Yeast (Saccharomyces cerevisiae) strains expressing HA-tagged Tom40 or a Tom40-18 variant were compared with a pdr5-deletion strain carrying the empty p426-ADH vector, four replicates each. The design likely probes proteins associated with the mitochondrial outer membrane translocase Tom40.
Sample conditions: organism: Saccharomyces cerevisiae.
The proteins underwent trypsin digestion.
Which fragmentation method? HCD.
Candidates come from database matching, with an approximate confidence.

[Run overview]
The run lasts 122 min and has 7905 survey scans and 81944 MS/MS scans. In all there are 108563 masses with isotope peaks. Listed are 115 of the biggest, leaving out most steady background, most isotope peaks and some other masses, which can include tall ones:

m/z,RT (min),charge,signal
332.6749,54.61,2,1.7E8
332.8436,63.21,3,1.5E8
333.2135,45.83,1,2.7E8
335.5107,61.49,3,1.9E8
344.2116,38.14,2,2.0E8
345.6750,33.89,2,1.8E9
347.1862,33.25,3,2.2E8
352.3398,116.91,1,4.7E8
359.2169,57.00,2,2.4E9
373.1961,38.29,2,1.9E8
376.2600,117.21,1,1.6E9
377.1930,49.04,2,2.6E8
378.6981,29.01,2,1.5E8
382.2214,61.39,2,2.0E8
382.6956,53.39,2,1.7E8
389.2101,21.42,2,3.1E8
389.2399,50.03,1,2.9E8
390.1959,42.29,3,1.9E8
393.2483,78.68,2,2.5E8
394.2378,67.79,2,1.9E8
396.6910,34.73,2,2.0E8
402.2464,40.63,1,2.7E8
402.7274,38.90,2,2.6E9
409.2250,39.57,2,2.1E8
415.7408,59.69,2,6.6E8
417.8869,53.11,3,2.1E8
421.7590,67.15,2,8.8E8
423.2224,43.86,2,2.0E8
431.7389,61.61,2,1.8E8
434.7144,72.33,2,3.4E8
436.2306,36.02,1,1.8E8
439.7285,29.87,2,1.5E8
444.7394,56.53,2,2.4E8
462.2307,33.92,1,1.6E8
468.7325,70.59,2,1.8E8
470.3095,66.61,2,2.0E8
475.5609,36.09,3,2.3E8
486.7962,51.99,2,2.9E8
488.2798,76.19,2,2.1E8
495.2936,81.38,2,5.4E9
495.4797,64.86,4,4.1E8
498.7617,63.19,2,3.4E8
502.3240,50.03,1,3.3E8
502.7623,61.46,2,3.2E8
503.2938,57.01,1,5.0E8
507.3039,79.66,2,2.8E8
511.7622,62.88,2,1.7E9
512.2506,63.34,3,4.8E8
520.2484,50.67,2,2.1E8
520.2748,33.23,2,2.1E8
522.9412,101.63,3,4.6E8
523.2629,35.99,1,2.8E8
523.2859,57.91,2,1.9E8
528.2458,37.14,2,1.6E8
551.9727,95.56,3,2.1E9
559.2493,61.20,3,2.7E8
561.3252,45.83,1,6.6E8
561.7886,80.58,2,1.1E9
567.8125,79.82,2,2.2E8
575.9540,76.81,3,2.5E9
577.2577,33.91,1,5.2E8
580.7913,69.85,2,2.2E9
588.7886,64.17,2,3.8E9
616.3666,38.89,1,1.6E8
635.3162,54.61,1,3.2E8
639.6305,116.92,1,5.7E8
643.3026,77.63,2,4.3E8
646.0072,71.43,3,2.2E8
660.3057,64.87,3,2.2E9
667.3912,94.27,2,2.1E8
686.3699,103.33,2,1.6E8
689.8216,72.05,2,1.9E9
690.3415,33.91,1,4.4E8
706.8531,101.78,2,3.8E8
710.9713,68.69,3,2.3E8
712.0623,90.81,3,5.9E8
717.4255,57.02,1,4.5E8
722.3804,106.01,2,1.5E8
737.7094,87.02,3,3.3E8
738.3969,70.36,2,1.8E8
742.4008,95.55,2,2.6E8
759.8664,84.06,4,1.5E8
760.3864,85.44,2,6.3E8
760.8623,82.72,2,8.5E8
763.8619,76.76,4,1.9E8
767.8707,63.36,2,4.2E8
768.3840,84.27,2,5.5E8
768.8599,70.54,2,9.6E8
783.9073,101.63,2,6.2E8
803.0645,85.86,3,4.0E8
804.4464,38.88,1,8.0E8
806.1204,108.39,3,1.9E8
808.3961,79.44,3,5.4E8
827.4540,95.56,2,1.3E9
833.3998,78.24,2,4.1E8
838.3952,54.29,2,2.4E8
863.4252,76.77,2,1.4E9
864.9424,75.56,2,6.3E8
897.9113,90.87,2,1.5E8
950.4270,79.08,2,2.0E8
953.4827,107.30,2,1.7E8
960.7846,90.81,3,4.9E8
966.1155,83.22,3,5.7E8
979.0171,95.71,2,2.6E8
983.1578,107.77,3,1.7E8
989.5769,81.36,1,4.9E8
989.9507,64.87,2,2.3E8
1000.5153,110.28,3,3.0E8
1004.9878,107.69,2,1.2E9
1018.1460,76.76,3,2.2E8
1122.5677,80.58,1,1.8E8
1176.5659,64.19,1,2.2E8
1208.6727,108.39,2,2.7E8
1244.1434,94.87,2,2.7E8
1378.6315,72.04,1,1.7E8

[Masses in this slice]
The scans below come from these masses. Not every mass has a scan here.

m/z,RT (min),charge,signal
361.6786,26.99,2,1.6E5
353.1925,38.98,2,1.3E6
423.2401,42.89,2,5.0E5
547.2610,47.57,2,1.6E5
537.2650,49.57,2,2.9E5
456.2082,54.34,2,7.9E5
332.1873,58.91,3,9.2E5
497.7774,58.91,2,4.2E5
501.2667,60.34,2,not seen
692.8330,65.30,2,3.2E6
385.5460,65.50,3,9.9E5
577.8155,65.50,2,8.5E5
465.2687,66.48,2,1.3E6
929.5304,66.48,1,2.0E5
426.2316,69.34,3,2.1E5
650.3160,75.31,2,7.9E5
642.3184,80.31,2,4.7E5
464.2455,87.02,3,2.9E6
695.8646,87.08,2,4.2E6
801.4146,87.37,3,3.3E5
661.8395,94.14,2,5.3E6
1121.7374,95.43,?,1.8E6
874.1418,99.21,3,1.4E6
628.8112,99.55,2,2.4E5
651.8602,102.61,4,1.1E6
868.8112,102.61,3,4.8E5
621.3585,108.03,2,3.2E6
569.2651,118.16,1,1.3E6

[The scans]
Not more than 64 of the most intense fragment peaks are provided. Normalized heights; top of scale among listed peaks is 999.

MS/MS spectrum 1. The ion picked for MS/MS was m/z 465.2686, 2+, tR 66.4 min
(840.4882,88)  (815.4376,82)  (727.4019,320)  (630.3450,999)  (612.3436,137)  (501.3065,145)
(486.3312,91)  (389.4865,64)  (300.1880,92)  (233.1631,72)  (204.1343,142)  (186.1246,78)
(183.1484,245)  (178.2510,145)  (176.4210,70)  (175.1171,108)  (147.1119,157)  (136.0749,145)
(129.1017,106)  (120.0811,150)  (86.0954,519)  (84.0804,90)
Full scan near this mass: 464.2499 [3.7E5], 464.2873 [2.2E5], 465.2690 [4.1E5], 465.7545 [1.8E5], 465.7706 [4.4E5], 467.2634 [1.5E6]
Best match: KGTTLEPIA
Estimated confidence: 0.99
Peak annotations: 84.0804 (K-NH3 immonium), 86.0954 (L/I immonium), 186.1246 (b(2)), 300.1880 (y(3)), 501.3065 (b(5)), 612.3436 (b(6)-H2O), 630.3450 (b(6)), 727.4019 (b(7)), 840.4882 (b(8))

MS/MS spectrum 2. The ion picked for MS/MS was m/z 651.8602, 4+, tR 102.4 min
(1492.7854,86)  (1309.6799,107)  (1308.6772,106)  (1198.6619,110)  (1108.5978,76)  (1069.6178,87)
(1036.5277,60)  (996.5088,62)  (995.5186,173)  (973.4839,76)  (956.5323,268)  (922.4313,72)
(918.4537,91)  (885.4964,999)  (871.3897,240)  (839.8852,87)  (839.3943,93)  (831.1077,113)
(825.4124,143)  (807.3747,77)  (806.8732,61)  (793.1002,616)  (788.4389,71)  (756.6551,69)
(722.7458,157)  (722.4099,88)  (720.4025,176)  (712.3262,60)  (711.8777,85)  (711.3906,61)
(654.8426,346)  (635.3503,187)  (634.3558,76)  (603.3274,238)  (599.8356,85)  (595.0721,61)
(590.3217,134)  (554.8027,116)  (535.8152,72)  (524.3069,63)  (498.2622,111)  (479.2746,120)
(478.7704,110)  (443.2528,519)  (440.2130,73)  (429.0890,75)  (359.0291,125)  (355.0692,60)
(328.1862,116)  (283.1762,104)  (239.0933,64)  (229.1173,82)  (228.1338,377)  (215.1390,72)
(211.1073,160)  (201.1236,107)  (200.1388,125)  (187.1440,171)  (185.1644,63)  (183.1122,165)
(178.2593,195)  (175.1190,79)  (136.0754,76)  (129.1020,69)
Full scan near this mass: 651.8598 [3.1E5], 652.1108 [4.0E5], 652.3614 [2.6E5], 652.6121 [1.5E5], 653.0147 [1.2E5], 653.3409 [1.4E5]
Best match: INPDDRIDILGLAELAPGKPVTMR
Estimated confidence: 0.99
Peak annotations: 175.1190 (y(1)), 183.1122 (internal-VT-H2O), 200.1388 (a(2)), 201.1236 (internal-VT), 211.1073 (b(2)-NH3), 228.1338 (b(2)), 229.1173 (internal-ID), 283.1762 (internal-PGK), 440.2130 (b(4)), 443.2528 (y(8)²⁺), 478.7704 (y(9)²⁺), 479.2746 (y(9)²⁺ M+1), 599.8356 (y(11)²⁺), 603.3274 (y(5)), 635.3503 (y(12)²⁺), 712.3262 (internal-PDDRID), 720.4025 (y(14)²⁺), 722.4099 (y(20)³⁺), 722.7458 (y(20)³⁺ M+1), 788.4389 (y(7)), 793.1002 (y(22)³⁺), 831.1077 (y(23)³⁺), 885.4964 (y(8)), 922.4313 (b(8)-NH3), 956.5323 (y(9)), 1069.6178 (y(10)), 1198.6619 (y(11))

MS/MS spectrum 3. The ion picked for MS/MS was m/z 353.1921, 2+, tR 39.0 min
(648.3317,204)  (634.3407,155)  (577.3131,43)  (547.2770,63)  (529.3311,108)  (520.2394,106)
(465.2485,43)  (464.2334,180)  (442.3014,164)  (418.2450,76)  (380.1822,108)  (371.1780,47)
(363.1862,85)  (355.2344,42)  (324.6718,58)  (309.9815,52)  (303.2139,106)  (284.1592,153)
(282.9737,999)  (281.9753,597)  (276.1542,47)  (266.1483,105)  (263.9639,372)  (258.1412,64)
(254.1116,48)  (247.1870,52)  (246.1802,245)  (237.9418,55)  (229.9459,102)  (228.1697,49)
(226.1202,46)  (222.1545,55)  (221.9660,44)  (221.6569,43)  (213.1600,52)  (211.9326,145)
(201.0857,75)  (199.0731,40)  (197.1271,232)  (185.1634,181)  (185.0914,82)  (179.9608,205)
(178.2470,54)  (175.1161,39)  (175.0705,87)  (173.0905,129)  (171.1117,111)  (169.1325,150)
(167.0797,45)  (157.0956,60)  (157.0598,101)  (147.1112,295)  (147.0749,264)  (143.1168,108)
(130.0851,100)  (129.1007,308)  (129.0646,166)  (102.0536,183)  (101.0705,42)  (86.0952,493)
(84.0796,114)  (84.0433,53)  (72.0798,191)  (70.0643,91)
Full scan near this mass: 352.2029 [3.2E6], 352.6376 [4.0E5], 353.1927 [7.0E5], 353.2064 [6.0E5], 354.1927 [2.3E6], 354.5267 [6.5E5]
Best match: AGLTSEK
Estimated confidence: 0.99
Peak annotations: 84.0433 (E-H2O immonium), 84.0796 (K-NH3 immonium), 86.0952 (L/I immonium), 101.0705 (a(2)), 102.0536 (E immonium), 129.0646 (b(2)), 129.1007 (y(1)-H2O), 130.0851 (y(1)-NH3), 147.1112 (y(1)), 258.1412 (y(2)-H2O), 276.1542 (y(2)), 363.1862 (y(3)), 464.2334 (y(4)), 577.3131 (y(5)), 634.3407 (y(6))

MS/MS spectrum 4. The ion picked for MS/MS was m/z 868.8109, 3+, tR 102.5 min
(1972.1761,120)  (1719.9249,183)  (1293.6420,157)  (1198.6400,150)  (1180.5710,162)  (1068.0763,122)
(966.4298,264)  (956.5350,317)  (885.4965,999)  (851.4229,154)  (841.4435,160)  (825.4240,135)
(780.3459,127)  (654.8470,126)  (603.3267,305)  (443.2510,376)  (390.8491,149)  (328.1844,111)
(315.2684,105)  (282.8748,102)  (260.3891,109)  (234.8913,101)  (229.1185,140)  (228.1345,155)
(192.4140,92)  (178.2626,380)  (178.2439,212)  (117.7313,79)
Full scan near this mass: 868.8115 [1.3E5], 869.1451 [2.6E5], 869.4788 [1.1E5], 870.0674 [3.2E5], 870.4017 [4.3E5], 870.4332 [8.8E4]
Same neutral mass as scan 2, in a different charge state and at about the same time. The peaks in common include scan 2's b(2), y(5), y(8), y(8)²⁺ and y(9).
Best match: INPDDRIDILGLAELAPGKPVTMR
Estimated confidence: 0.60
Not ruled out: something unlisted (0.40)
Peak annotations: 228.1345 (b(2)), 229.1185 (internal-ID), 443.2510 (y(8)²⁺), 603.3267 (y(5)), 885.4965 (y(8)), 956.5350 (y(9)), 1719.9249 (b(16))

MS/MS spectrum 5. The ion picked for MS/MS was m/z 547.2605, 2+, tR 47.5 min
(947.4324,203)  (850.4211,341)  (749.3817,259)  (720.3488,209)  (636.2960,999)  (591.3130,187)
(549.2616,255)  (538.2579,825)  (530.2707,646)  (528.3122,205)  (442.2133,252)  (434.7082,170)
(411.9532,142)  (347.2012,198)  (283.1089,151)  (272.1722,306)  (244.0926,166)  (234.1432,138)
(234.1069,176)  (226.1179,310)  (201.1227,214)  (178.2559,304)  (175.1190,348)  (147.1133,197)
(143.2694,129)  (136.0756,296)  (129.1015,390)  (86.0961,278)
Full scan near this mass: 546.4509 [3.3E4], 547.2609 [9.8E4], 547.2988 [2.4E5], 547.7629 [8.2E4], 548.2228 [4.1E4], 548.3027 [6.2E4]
Best match: QDTLSSDATR
Estimated confidence: 0.95
Peak annotations: 86.0961 (L/I immonium), 175.1190 (y(1)), 201.1227 (internal-LS), 244.0926 (b(2)), 347.2012 (y(3)), 538.2579 (prec-H2O²⁺), 549.2616 (y(5)), 636.2960 (y(6)), 749.3817 (y(7)), 850.4211 (y(8)), 947.4324 (y(9)-H2O)

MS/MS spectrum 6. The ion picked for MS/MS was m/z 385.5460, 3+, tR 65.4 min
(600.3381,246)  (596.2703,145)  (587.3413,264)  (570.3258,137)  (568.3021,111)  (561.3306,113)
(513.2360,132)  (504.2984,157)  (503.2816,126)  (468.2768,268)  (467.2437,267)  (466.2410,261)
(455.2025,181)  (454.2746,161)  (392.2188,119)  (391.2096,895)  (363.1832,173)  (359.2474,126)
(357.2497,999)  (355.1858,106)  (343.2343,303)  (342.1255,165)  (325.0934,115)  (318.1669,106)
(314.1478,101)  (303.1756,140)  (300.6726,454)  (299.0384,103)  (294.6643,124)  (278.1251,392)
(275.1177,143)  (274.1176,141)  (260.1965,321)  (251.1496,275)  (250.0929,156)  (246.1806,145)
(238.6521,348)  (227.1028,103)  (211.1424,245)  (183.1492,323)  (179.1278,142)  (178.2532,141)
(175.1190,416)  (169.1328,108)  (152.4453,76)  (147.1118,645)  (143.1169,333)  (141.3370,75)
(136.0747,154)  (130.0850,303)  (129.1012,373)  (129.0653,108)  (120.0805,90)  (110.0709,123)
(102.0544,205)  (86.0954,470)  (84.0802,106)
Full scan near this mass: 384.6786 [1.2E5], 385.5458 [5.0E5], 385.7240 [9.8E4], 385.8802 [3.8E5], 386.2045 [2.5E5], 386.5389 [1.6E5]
Best match: M(ox)GHLLTEPLK
Estimated confidence: 0.99
Peak annotations: 84.0802 (K-NH3 immonium), 86.0954 (L/I immonium), 102.0544 (E immonium), 110.0709 (H immonium), 129.1012 (y(1)-H2O), 130.0850 (y(1)-NH3), 147.1118 (y(1)), 179.1278 (y(3)²⁺), 260.1965 (y(2)), 278.1251 (b(3)-CH4SO), 342.1255 (b(3)), 357.2497 (y(3)), 391.2096 (b(4)-CH4SO), 455.2025 (b(4)), 468.2768 (y(4)-H2O), 504.2984 (y(9)²⁺), 568.3021 (b(5)), 587.3413 (y(5))

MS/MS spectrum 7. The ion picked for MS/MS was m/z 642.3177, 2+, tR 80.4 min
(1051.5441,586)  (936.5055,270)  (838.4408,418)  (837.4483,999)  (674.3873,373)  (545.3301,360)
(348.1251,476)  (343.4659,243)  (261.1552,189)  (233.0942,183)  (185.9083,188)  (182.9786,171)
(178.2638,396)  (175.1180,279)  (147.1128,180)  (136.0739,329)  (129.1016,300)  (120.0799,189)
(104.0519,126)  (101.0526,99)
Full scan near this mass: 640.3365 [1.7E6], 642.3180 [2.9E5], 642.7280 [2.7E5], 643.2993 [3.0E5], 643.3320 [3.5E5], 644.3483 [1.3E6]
Best match: MTDVYEGSLIR
Estimated confidence: 0.99
Peak annotations: 104.0519 (M immonium), 136.0739 (Y immonium), 175.1180 (y(1)), 233.0942 (b(2)), 348.1251 (b(3)), 545.3301 (y(5)), 674.3873 (y(6)), 837.4483 (y(7)), 936.5055 (y(8)), 1051.5441 (y(9))

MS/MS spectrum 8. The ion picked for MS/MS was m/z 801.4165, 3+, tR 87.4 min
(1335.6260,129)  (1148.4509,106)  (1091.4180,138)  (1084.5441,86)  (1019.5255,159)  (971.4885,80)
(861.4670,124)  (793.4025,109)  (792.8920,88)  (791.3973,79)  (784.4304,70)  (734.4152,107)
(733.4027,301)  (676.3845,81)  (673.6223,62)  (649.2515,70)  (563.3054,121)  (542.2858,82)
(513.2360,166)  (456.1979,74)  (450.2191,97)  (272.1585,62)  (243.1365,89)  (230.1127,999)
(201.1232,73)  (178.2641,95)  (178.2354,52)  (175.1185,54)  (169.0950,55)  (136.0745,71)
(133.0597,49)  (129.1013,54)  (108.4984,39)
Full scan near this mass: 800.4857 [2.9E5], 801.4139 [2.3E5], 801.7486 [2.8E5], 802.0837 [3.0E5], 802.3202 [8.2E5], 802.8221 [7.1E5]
Best match: SALEAEKELLNGQSAQGIITC[+71.0371]R
Estimated confidence: 0.90
Peak annotations: 175.1185 (y(1)), 272.1585 (b(3)), 450.2191 (y(3)), 563.3054 (y(4)), 676.3845 (y(5)), 733.4027 (y(6)), 861.4670 (y(7)), 971.4885 (b(9)), 1019.5255 (y(9))

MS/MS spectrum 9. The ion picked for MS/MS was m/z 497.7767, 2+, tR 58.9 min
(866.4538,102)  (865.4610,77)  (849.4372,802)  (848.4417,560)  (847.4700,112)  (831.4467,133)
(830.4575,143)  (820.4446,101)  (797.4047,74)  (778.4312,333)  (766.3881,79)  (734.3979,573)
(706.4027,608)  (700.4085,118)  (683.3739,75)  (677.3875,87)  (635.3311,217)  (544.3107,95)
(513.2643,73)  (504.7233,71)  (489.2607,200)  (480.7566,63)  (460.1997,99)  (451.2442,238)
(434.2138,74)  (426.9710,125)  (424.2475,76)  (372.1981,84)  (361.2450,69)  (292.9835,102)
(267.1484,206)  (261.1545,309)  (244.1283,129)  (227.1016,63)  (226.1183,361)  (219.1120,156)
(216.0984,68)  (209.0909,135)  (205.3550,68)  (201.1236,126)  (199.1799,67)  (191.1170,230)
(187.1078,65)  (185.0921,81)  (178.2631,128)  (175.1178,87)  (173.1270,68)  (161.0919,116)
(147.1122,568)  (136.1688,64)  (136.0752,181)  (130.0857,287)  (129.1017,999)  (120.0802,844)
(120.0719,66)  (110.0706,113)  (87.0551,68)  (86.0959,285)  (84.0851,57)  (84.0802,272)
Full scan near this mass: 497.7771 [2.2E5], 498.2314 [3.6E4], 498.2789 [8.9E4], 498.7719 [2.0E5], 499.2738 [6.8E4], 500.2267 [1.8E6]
Best match: FFRPSVNK
Estimated confidence: 0.99
Peak annotations: 84.0802 (K-NH3 immonium), 87.0551 (N immonium), 120.0802 (F immonium), 129.1017 (y(1)-H2O), 130.0857 (y(1)-NH3), 147.1122 (y(1)), 185.0921 (internal-PS), 187.1078 (internal-SV), 244.1283 (y(2)-NH3), 261.1545 (y(2)), 267.1484 (a(2)), 424.2475 (y(7)²⁺), 434.2138 (b(3)-NH3), 451.2442 (b(3)), 489.2607 (prec-NH3²⁺), 544.3107 (y(5)), 635.3311 (b(5)), 683.3739 (y(6)-NH3), 700.4085 (y(6)), 706.4027 (a(6)), 734.3979 (b(6)), 820.4446 (a(7)), 830.4575 (y(7)-NH3), 847.4700 (y(7)), 848.4417 (b(7))

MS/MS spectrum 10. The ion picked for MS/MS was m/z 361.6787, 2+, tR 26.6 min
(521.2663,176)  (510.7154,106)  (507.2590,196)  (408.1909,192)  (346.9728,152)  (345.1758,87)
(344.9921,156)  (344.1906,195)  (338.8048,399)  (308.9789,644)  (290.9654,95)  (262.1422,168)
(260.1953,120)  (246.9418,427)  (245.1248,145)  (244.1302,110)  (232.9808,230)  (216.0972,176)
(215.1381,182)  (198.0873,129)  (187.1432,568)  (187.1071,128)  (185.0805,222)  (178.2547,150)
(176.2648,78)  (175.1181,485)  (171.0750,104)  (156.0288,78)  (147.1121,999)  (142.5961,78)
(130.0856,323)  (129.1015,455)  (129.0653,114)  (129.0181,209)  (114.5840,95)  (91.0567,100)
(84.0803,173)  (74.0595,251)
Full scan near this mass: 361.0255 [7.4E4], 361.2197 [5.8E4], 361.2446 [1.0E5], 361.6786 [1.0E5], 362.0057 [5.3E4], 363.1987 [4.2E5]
Best match: unidentified

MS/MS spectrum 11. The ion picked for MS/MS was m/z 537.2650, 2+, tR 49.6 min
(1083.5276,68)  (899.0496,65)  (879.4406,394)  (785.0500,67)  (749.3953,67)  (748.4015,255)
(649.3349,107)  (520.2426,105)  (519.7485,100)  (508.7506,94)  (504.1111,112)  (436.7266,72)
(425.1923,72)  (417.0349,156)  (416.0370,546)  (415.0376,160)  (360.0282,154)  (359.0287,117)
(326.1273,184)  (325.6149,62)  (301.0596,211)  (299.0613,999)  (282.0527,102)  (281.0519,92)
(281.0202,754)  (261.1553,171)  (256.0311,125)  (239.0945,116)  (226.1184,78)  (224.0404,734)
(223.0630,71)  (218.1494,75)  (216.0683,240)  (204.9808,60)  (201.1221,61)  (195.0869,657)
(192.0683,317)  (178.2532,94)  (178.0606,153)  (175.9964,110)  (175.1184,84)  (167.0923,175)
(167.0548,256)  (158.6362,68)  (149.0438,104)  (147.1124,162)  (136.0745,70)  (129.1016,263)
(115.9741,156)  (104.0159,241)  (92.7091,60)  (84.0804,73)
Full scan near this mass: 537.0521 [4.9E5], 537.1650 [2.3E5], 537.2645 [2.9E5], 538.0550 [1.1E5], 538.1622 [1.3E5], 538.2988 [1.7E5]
Best match: GHMVC[+71.0371]TLNK
Estimated confidence: 0.90
Peak annotations: 84.0804 (K-NH3 immonium), 129.1016 (y(1)-H2O), 147.1124 (y(1)), 167.0923 (a(2)), 195.0869 (b(2)), 261.1553 (y(2)), 326.1273 (b(3)), 425.1923 (b(4)), 508.7506 (y(8)²⁺), 649.3349 (y(5)), 748.4015 (y(6)), 879.4406 (y(7))

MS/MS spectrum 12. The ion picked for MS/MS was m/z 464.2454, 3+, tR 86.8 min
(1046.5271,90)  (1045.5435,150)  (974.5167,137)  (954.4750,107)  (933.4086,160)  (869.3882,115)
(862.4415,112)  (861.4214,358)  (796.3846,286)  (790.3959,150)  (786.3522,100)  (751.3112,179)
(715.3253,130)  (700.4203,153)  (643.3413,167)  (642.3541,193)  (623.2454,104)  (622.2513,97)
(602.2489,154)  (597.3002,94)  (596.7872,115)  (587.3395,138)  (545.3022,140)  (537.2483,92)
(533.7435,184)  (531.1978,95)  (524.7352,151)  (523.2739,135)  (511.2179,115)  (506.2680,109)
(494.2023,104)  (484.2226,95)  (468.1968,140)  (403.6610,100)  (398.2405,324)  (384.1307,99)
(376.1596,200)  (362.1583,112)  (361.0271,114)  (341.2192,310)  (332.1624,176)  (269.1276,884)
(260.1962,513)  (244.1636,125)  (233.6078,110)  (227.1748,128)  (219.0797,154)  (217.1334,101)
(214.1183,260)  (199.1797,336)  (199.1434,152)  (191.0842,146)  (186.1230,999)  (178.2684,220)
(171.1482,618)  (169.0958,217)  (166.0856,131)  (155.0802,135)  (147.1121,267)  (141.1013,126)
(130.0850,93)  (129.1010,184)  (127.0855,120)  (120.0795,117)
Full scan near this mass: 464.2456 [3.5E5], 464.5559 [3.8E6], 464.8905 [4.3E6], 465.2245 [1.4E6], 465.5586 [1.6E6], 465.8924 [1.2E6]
Best match: VVM(ox)ALAFHMDIK
Estimated confidence: 0.99
Peak annotations: 120.0795 (F immonium), 129.1010 (y(1)-H2O), 130.0850 (y(1)-NH3), 147.1121 (y(1)), 171.1482 (a(2)), 199.1434 (b(2)), 260.1962 (y(2)), 332.1624 (internal-M(ox)AL), 384.1307 (internal-HMD), 506.2680 (y(4)), 523.2739 (y(9)²⁺), 531.1978 (internal-FHMD), 596.7872 (y(10)²⁺), 790.3959 (y(6)), 861.4214 (y(7)), 974.5167 (y(8)), 1045.5435 (y(9))

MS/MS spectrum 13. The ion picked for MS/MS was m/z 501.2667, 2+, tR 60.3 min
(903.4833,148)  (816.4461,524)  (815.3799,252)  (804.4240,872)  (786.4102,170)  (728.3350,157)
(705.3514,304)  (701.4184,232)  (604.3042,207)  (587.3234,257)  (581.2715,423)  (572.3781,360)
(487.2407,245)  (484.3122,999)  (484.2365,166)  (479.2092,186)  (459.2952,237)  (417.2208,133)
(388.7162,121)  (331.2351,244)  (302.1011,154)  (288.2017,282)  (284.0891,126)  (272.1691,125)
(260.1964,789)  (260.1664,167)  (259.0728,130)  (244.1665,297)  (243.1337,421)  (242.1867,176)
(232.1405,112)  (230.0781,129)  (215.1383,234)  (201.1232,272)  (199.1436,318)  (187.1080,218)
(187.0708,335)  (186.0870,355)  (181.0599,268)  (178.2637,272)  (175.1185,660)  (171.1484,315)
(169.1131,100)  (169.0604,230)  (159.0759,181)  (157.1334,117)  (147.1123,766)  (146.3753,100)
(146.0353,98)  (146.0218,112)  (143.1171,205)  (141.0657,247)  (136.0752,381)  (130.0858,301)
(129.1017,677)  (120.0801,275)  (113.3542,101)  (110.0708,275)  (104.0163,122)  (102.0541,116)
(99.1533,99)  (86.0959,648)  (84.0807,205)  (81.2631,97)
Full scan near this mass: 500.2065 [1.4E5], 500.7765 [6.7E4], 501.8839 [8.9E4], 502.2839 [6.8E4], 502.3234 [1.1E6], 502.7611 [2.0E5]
Best match: ANDEIQAIK
Estimated confidence: 0.99
Peak annotations: 84.0807 (K-NH3 immonium), 86.0959 (L/I immonium), 102.0541 (E immonium), 129.1017 (y(1)-H2O), 130.0858 (y(1)-NH3), 147.1123 (y(1)), 169.0604 (b(2)-NH3), 186.0870 (b(2)), 242.1867 (y(2)-H2O), 260.1964 (y(2)), 284.0891 (b(3)-NH3), 331.2351 (y(3)), 459.2952 (y(4)), 572.3781 (y(5)), 701.4184 (y(6)), 816.4461 (y(7))

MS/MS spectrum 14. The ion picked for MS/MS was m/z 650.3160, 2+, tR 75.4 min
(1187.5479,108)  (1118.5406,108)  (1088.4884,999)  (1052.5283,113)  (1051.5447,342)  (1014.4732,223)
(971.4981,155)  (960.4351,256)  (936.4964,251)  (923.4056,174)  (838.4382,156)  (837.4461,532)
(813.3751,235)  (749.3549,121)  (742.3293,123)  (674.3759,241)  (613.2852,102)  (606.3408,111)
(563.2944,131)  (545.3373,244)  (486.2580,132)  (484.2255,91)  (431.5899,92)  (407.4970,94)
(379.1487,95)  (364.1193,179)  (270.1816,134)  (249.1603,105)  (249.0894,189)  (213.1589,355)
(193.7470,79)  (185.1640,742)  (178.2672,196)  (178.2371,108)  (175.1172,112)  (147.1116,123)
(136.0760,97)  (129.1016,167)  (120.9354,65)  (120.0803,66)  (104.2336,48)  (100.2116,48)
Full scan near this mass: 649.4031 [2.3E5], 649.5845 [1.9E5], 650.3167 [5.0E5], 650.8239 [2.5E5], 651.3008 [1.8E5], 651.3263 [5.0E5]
Relative to scan 7, this peptide measures about 16.00 Da heavier. Shared peaks include that scan's y(1), y(5), y(6), y(7), y(8) and y(9). Shifted by that mass: that scan's b(2) to 249.0894, b(3) to 364.1193.
Best match: M(ox)TDVYEGSLIR
Estimated confidence: 0.99
Peak annotations: 136.0760 (Y immonium), 175.1172 (y(1)), 249.0894 (b(2)), 364.1193 (b(3)), 545.3373 (y(5)), 674.3759 (y(6)), 837.4461 (y(7)), 936.4964 (y(8)), 1051.5447 (y(9))

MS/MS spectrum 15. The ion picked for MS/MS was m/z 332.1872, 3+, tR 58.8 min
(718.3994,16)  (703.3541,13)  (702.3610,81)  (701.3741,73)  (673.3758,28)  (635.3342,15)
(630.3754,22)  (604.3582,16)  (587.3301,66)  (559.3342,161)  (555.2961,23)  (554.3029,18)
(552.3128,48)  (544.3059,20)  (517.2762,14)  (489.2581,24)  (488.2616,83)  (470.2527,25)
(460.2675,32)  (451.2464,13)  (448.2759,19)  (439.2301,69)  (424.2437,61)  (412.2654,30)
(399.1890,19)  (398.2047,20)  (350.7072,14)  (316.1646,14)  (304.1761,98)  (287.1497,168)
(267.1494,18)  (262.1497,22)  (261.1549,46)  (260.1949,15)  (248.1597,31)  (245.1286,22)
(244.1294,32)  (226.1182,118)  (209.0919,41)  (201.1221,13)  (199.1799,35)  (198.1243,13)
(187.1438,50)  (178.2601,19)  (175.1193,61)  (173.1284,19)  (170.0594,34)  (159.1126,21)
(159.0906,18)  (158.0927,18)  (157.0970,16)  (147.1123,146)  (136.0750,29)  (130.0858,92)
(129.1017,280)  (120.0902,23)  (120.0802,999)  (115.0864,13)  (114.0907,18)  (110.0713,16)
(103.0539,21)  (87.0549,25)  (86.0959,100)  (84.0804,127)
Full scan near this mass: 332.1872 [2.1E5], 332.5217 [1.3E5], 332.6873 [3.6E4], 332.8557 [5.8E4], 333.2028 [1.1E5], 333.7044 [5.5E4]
Same neutral mass as scan 9, in a different charge state and at about the same time. The peaks in common include scan 9's b(3), b(5), y(1), y(2), y(5) and y(7)²⁺.
Best match: FFRPSVNK
Estimated confidence: 0.99
Peak annotations: 84.0804 (K-NH3 immonium), 87.0549 (N immonium), 120.0802 (F immonium), 129.1017 (y(1)-H2O), 130.0858 (y(1)-NH3), 147.1123 (y(1)), 244.1294 (y(2)-NH3), 261.1549 (y(2)), 267.1494 (a(2)), 350.7072 (y(6)²⁺), 398.2047 (internal-PSVN), 424.2437 (y(7)²⁺), 451.2464 (b(3)), 488.2616 (internal-FRPS), 544.3059 (y(5)), 635.3342 (b(5))

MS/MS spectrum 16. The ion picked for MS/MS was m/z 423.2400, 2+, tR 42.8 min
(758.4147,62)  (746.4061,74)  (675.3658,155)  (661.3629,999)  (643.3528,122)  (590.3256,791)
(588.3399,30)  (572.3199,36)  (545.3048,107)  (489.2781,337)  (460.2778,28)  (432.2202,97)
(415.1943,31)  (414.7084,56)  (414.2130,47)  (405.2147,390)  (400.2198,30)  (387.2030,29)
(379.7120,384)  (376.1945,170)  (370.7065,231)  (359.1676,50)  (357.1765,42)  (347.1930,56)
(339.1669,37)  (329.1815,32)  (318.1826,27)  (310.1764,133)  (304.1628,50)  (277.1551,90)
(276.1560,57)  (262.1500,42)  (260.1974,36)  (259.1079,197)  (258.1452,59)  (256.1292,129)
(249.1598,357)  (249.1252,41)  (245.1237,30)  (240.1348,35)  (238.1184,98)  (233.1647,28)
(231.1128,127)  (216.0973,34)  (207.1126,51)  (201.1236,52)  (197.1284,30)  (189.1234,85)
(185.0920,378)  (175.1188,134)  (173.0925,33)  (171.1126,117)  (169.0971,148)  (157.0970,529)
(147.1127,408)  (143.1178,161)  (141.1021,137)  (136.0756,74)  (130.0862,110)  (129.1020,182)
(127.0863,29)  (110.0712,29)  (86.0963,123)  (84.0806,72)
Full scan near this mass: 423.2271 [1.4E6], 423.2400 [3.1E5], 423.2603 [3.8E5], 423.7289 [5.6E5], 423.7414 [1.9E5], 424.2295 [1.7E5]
Best match: VASGAIAEK
Estimated confidence: 0.99
Peak annotations: 84.0806 (K-NH3 immonium), 86.0963 (L/I immonium), 129.1020 (y(1)-H2O), 130.0862 (y(1)-NH3), 143.1178 (a(2)), 147.1127 (y(1)), 171.1126 (b(2)), 240.1348 (b(3)-H2O), 258.1452 (b(3)), 276.1560 (y(2)), 329.1815 (y(3)-H2O), 347.1930 (y(3)), 460.2778 (y(4)), 588.3399 (y(6)), 675.3658 (y(7)), 746.4061 (y(8))

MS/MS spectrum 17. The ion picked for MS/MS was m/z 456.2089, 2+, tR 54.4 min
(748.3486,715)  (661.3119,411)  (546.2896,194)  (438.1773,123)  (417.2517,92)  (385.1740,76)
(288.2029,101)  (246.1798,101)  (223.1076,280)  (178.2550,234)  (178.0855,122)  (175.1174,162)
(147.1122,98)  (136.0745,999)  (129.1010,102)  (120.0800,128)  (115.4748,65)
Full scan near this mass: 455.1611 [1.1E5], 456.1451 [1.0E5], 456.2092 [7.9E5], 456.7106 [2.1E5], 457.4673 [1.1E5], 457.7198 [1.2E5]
Best match: YSDEELR
Estimated confidence: 0.99
Peak annotations: 136.0745 (Y immonium), 175.1174 (y(1)), 223.1076 (a(2)), 288.2029 (y(2)), 417.2517 (y(3)), 546.2896 (y(4)), 661.3119 (y(5)), 748.3486 (y(6))

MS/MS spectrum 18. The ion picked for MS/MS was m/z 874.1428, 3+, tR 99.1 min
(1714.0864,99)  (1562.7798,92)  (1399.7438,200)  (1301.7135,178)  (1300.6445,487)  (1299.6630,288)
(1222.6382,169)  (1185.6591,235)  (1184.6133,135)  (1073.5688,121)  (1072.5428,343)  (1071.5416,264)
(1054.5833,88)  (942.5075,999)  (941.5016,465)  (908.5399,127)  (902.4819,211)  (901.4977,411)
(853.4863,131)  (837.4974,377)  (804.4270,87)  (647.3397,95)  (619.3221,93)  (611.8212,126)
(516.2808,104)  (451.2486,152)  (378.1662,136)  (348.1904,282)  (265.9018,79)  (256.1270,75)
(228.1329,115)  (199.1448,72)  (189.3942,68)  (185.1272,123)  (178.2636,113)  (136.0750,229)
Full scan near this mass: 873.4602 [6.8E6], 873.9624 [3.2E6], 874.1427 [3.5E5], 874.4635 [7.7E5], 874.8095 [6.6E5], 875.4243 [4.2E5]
Best match: INPDDRIDILGLAELAPGKPVTM(ox)R
Estimated confidence: 0.40
Not ruled out: something unlisted (0.60)
Peak annotations: 228.1329 (b(2)), 451.2486 (y(8)²⁺), 611.8212 (b(11)²⁺), 619.3221 (y(5)), 804.4270 (y(7)), 901.4977 (y(8)), 1222.6382 (b(11))

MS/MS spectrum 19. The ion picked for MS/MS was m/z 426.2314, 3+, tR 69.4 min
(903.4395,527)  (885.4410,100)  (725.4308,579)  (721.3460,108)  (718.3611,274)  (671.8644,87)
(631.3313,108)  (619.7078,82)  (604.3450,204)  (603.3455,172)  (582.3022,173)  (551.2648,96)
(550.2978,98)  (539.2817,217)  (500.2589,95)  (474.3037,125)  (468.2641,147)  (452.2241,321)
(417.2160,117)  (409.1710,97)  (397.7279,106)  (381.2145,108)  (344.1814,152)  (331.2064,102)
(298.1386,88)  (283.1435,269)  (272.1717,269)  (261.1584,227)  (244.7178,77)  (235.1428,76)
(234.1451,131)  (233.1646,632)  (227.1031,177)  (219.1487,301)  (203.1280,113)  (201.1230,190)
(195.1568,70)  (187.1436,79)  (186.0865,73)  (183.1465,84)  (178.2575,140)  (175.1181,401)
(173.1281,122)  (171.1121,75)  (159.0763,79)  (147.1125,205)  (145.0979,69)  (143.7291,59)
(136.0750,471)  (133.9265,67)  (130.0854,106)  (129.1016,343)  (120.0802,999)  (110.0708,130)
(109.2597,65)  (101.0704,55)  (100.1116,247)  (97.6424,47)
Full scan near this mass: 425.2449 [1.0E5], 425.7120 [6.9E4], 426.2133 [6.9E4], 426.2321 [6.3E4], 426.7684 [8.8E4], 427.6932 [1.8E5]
Best match: IFIGQSYHGVR
Estimated confidence: 0.99
Peak annotations: 101.0704 (Q immonium), 110.0708 (H immonium), 120.0802 (F immonium), 136.0750 (Y immonium), 171.1121 (internal-IG), 175.1181 (y(1)), 186.0865 (internal-GQ), 233.1646 (a(2)), 261.1584 (b(2)), 331.2064 (y(3)), 452.2241 (y(8)²⁺), 468.2641 (y(4)), 582.3022 (y(10)²⁺), 631.3313 (y(5)), 718.3611 (y(6)), 903.4395 (y(8))

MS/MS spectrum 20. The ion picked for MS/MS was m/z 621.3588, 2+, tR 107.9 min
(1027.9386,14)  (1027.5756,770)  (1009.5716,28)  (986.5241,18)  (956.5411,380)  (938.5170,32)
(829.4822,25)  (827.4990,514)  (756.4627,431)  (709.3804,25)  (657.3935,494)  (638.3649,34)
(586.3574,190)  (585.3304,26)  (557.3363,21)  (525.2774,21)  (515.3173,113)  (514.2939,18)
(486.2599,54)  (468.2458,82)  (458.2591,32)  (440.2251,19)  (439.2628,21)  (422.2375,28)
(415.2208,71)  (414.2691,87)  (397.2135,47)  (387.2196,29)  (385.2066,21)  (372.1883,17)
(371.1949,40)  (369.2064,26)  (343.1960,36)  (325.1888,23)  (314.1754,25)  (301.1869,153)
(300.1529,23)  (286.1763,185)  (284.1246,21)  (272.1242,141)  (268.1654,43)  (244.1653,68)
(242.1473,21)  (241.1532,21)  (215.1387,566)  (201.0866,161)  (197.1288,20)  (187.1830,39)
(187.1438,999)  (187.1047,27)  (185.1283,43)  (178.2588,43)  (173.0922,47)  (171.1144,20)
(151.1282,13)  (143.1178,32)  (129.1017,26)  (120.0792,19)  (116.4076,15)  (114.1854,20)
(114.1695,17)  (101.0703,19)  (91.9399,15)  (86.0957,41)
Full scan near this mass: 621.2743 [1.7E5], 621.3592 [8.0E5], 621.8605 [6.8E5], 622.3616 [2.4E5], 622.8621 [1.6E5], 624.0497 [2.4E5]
Best match: TIADIQKDLPK
Estimated confidence: 0.90
Peak annotations: 86.0957 (L/I immonium), 101.0703 (Q immonium), 129.1017 (y(1)-H2O), 185.1283 (internal-IA), 187.1438 (a(2)), 197.1288 (b(2)-H2O), 215.1387 (b(2)), 242.1473 (internal-IQ), 244.1653 (y(2)), 268.1654 (b(3)-H2O), 286.1763 (b(3)), 300.1529 (internal-IAD), 372.1883 (internal-QKD), 956.5411 (y(8)), 1009.5716 (y(9)-H2O), 1027.5756 (y(9))

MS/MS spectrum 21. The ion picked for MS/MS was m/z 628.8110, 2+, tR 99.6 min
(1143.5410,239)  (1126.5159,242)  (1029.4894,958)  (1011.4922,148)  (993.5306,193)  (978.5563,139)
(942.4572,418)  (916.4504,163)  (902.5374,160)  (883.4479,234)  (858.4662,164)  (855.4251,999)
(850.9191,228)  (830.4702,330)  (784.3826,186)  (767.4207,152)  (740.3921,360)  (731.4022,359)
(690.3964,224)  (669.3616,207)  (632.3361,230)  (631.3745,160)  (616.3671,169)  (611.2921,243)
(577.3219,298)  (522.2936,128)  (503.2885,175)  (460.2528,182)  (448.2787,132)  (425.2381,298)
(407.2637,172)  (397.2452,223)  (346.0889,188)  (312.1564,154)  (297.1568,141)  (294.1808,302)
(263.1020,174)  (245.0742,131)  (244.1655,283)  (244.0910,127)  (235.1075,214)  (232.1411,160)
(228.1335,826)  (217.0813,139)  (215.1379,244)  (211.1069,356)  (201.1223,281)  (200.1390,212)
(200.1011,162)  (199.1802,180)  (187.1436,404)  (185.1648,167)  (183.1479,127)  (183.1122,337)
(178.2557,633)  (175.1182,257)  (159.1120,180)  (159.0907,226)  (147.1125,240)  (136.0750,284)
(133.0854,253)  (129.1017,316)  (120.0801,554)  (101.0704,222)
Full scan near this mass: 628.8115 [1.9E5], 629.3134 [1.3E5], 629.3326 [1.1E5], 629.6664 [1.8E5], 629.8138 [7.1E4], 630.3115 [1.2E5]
Best match: LNSSN(deam)AFDIFK
Estimated confidence: 0.99
Peak annotations: 120.0801 (F immonium), 129.1017 (y(1)-H2O), 147.1125 (y(1)), 200.1390 (a(2)), 211.1069 (b(2)-NH3), 228.1335 (b(2)), 294.1808 (y(2)), 297.1568 (b(3)-H2O), 407.2637 (y(3)), 522.2936 (y(4)), 669.3616 (y(5)), 740.3921 (y(6)), 855.4251 (y(7)), 942.4572 (y(8)), 1011.4922 (y(9)-H2O), 1029.4894 (y(9)), 1126.5159 (y(10)-NH3), 1143.5410 (y(10))

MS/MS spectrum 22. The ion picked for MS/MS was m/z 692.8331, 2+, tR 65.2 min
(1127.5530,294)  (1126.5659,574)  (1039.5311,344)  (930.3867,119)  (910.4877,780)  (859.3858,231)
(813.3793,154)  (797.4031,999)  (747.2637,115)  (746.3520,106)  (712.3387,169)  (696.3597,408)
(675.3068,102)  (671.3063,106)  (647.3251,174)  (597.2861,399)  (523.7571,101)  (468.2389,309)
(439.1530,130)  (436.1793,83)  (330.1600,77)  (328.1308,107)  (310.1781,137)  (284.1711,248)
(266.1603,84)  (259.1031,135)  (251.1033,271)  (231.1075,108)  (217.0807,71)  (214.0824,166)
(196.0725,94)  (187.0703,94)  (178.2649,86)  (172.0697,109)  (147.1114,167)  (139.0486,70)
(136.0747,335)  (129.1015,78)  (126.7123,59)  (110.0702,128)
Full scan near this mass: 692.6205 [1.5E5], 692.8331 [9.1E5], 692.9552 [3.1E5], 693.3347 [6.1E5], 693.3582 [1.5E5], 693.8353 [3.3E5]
Best match: GGGSSELTVEGTYK
Estimated confidence: 0.99
Peak annotations: 129.1015 (y(1)-H2O), 136.0747 (Y immonium), 147.1114 (y(1)), 172.0697 (b(3)), 187.0703 (internal-EG), 217.0807 (internal-SE), 231.1075 (a(4)), 259.1031 (b(4)), 310.1781 (y(2)), 328.1308 (b(5)-H2O), 468.2389 (y(4)), 597.2861 (y(5)), 671.3063 (b(8)-H2O), 696.3597 (y(6)), 797.4031 (y(7)), 910.4877 (y(8)), 1039.5311 (y(9)), 1126.5659 (y(10))

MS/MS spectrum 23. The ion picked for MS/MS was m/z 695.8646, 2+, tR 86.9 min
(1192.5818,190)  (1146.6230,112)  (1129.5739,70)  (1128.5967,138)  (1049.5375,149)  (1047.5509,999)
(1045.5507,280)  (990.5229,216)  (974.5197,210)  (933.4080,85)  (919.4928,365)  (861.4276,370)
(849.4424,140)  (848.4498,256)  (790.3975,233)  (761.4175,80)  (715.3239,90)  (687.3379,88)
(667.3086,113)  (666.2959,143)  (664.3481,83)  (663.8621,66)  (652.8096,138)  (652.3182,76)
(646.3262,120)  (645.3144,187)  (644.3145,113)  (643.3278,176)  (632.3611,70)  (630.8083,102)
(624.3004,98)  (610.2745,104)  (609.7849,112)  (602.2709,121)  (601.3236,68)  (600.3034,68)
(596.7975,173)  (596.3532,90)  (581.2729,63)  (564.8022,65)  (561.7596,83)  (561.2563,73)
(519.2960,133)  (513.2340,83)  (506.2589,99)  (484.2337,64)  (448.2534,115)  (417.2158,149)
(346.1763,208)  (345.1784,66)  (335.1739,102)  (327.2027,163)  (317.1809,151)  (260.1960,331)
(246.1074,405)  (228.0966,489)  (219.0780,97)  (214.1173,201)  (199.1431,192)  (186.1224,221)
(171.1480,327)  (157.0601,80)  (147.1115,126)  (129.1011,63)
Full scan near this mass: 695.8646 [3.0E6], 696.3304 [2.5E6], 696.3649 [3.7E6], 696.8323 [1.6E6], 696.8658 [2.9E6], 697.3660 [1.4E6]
The same neutral mass as scan 12, at another charge and at about the same time. Recurring here: scan 12's y(1), y(2), y(4), y(6), y(7), y(8), y(9) and y(10)²⁺.
Best match: VVM(ox)ALAFHMDIK
Estimated confidence: 0.99
Peak annotations: 129.1011 (y(1)-H2O), 147.1115 (y(1)), 171.1480 (a(2)), 199.1431 (b(2)), 260.1960 (y(2)), 346.1763 (b(3)), 417.2158 (b(4)), 506.2589 (y(4)), 596.7975 (y(10)²⁺), 643.3278 (y(5)), 646.3262 (y(11)²⁺), 663.8621 (prec-CH4SO²⁺), 687.3379 (prec-NH3²⁺), 790.3975 (y(6)), 861.4276 (y(7)), 974.5197 (y(8)), 1045.5507 (y(9)), 1192.5818 (y(10))

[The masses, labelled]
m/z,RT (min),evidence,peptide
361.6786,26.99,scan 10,unknown
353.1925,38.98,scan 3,AGLTSEK
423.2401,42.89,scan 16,VASGAIAEK
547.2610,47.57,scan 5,QDTLSSDATR
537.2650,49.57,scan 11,GHMVC[+71.0371]TLNK
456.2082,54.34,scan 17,YSDEELR
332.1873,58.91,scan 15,FFRPSVNK
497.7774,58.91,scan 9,FFRPSVNK
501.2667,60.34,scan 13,ANDEIQAIK
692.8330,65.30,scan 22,GGGSSELTVEGTYK
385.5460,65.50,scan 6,M(ox)GHLLTEPLK
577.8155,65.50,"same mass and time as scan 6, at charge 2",M(ox)GHLLTEPLK
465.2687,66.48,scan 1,KGTTLEPIA
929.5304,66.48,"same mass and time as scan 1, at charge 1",KGTTLEPIA
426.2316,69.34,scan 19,IFIGQSYHGVR
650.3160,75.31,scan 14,M(ox)TDVYEGSLIR
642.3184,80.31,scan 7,MTDVYEGSLIR
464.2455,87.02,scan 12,VVM(ox)ALAFHMDIK
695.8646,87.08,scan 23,VVM(ox)ALAFHMDIK
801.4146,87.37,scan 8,SALEAEKELLNGQSAQGIITC[+71.0371]R
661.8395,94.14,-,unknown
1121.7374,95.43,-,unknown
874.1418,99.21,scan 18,INPDDRIDILGLAELAPGKPVTM(ox)R (only a guess)
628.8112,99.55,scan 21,LNSSN(deam)AFDIFK
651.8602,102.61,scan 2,INPDDRIDILGLAELAPGKPVTMR
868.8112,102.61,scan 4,INPDDRIDILGLAELAPGKPVTMR (uncertain)
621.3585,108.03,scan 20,TIADIQKDLPK
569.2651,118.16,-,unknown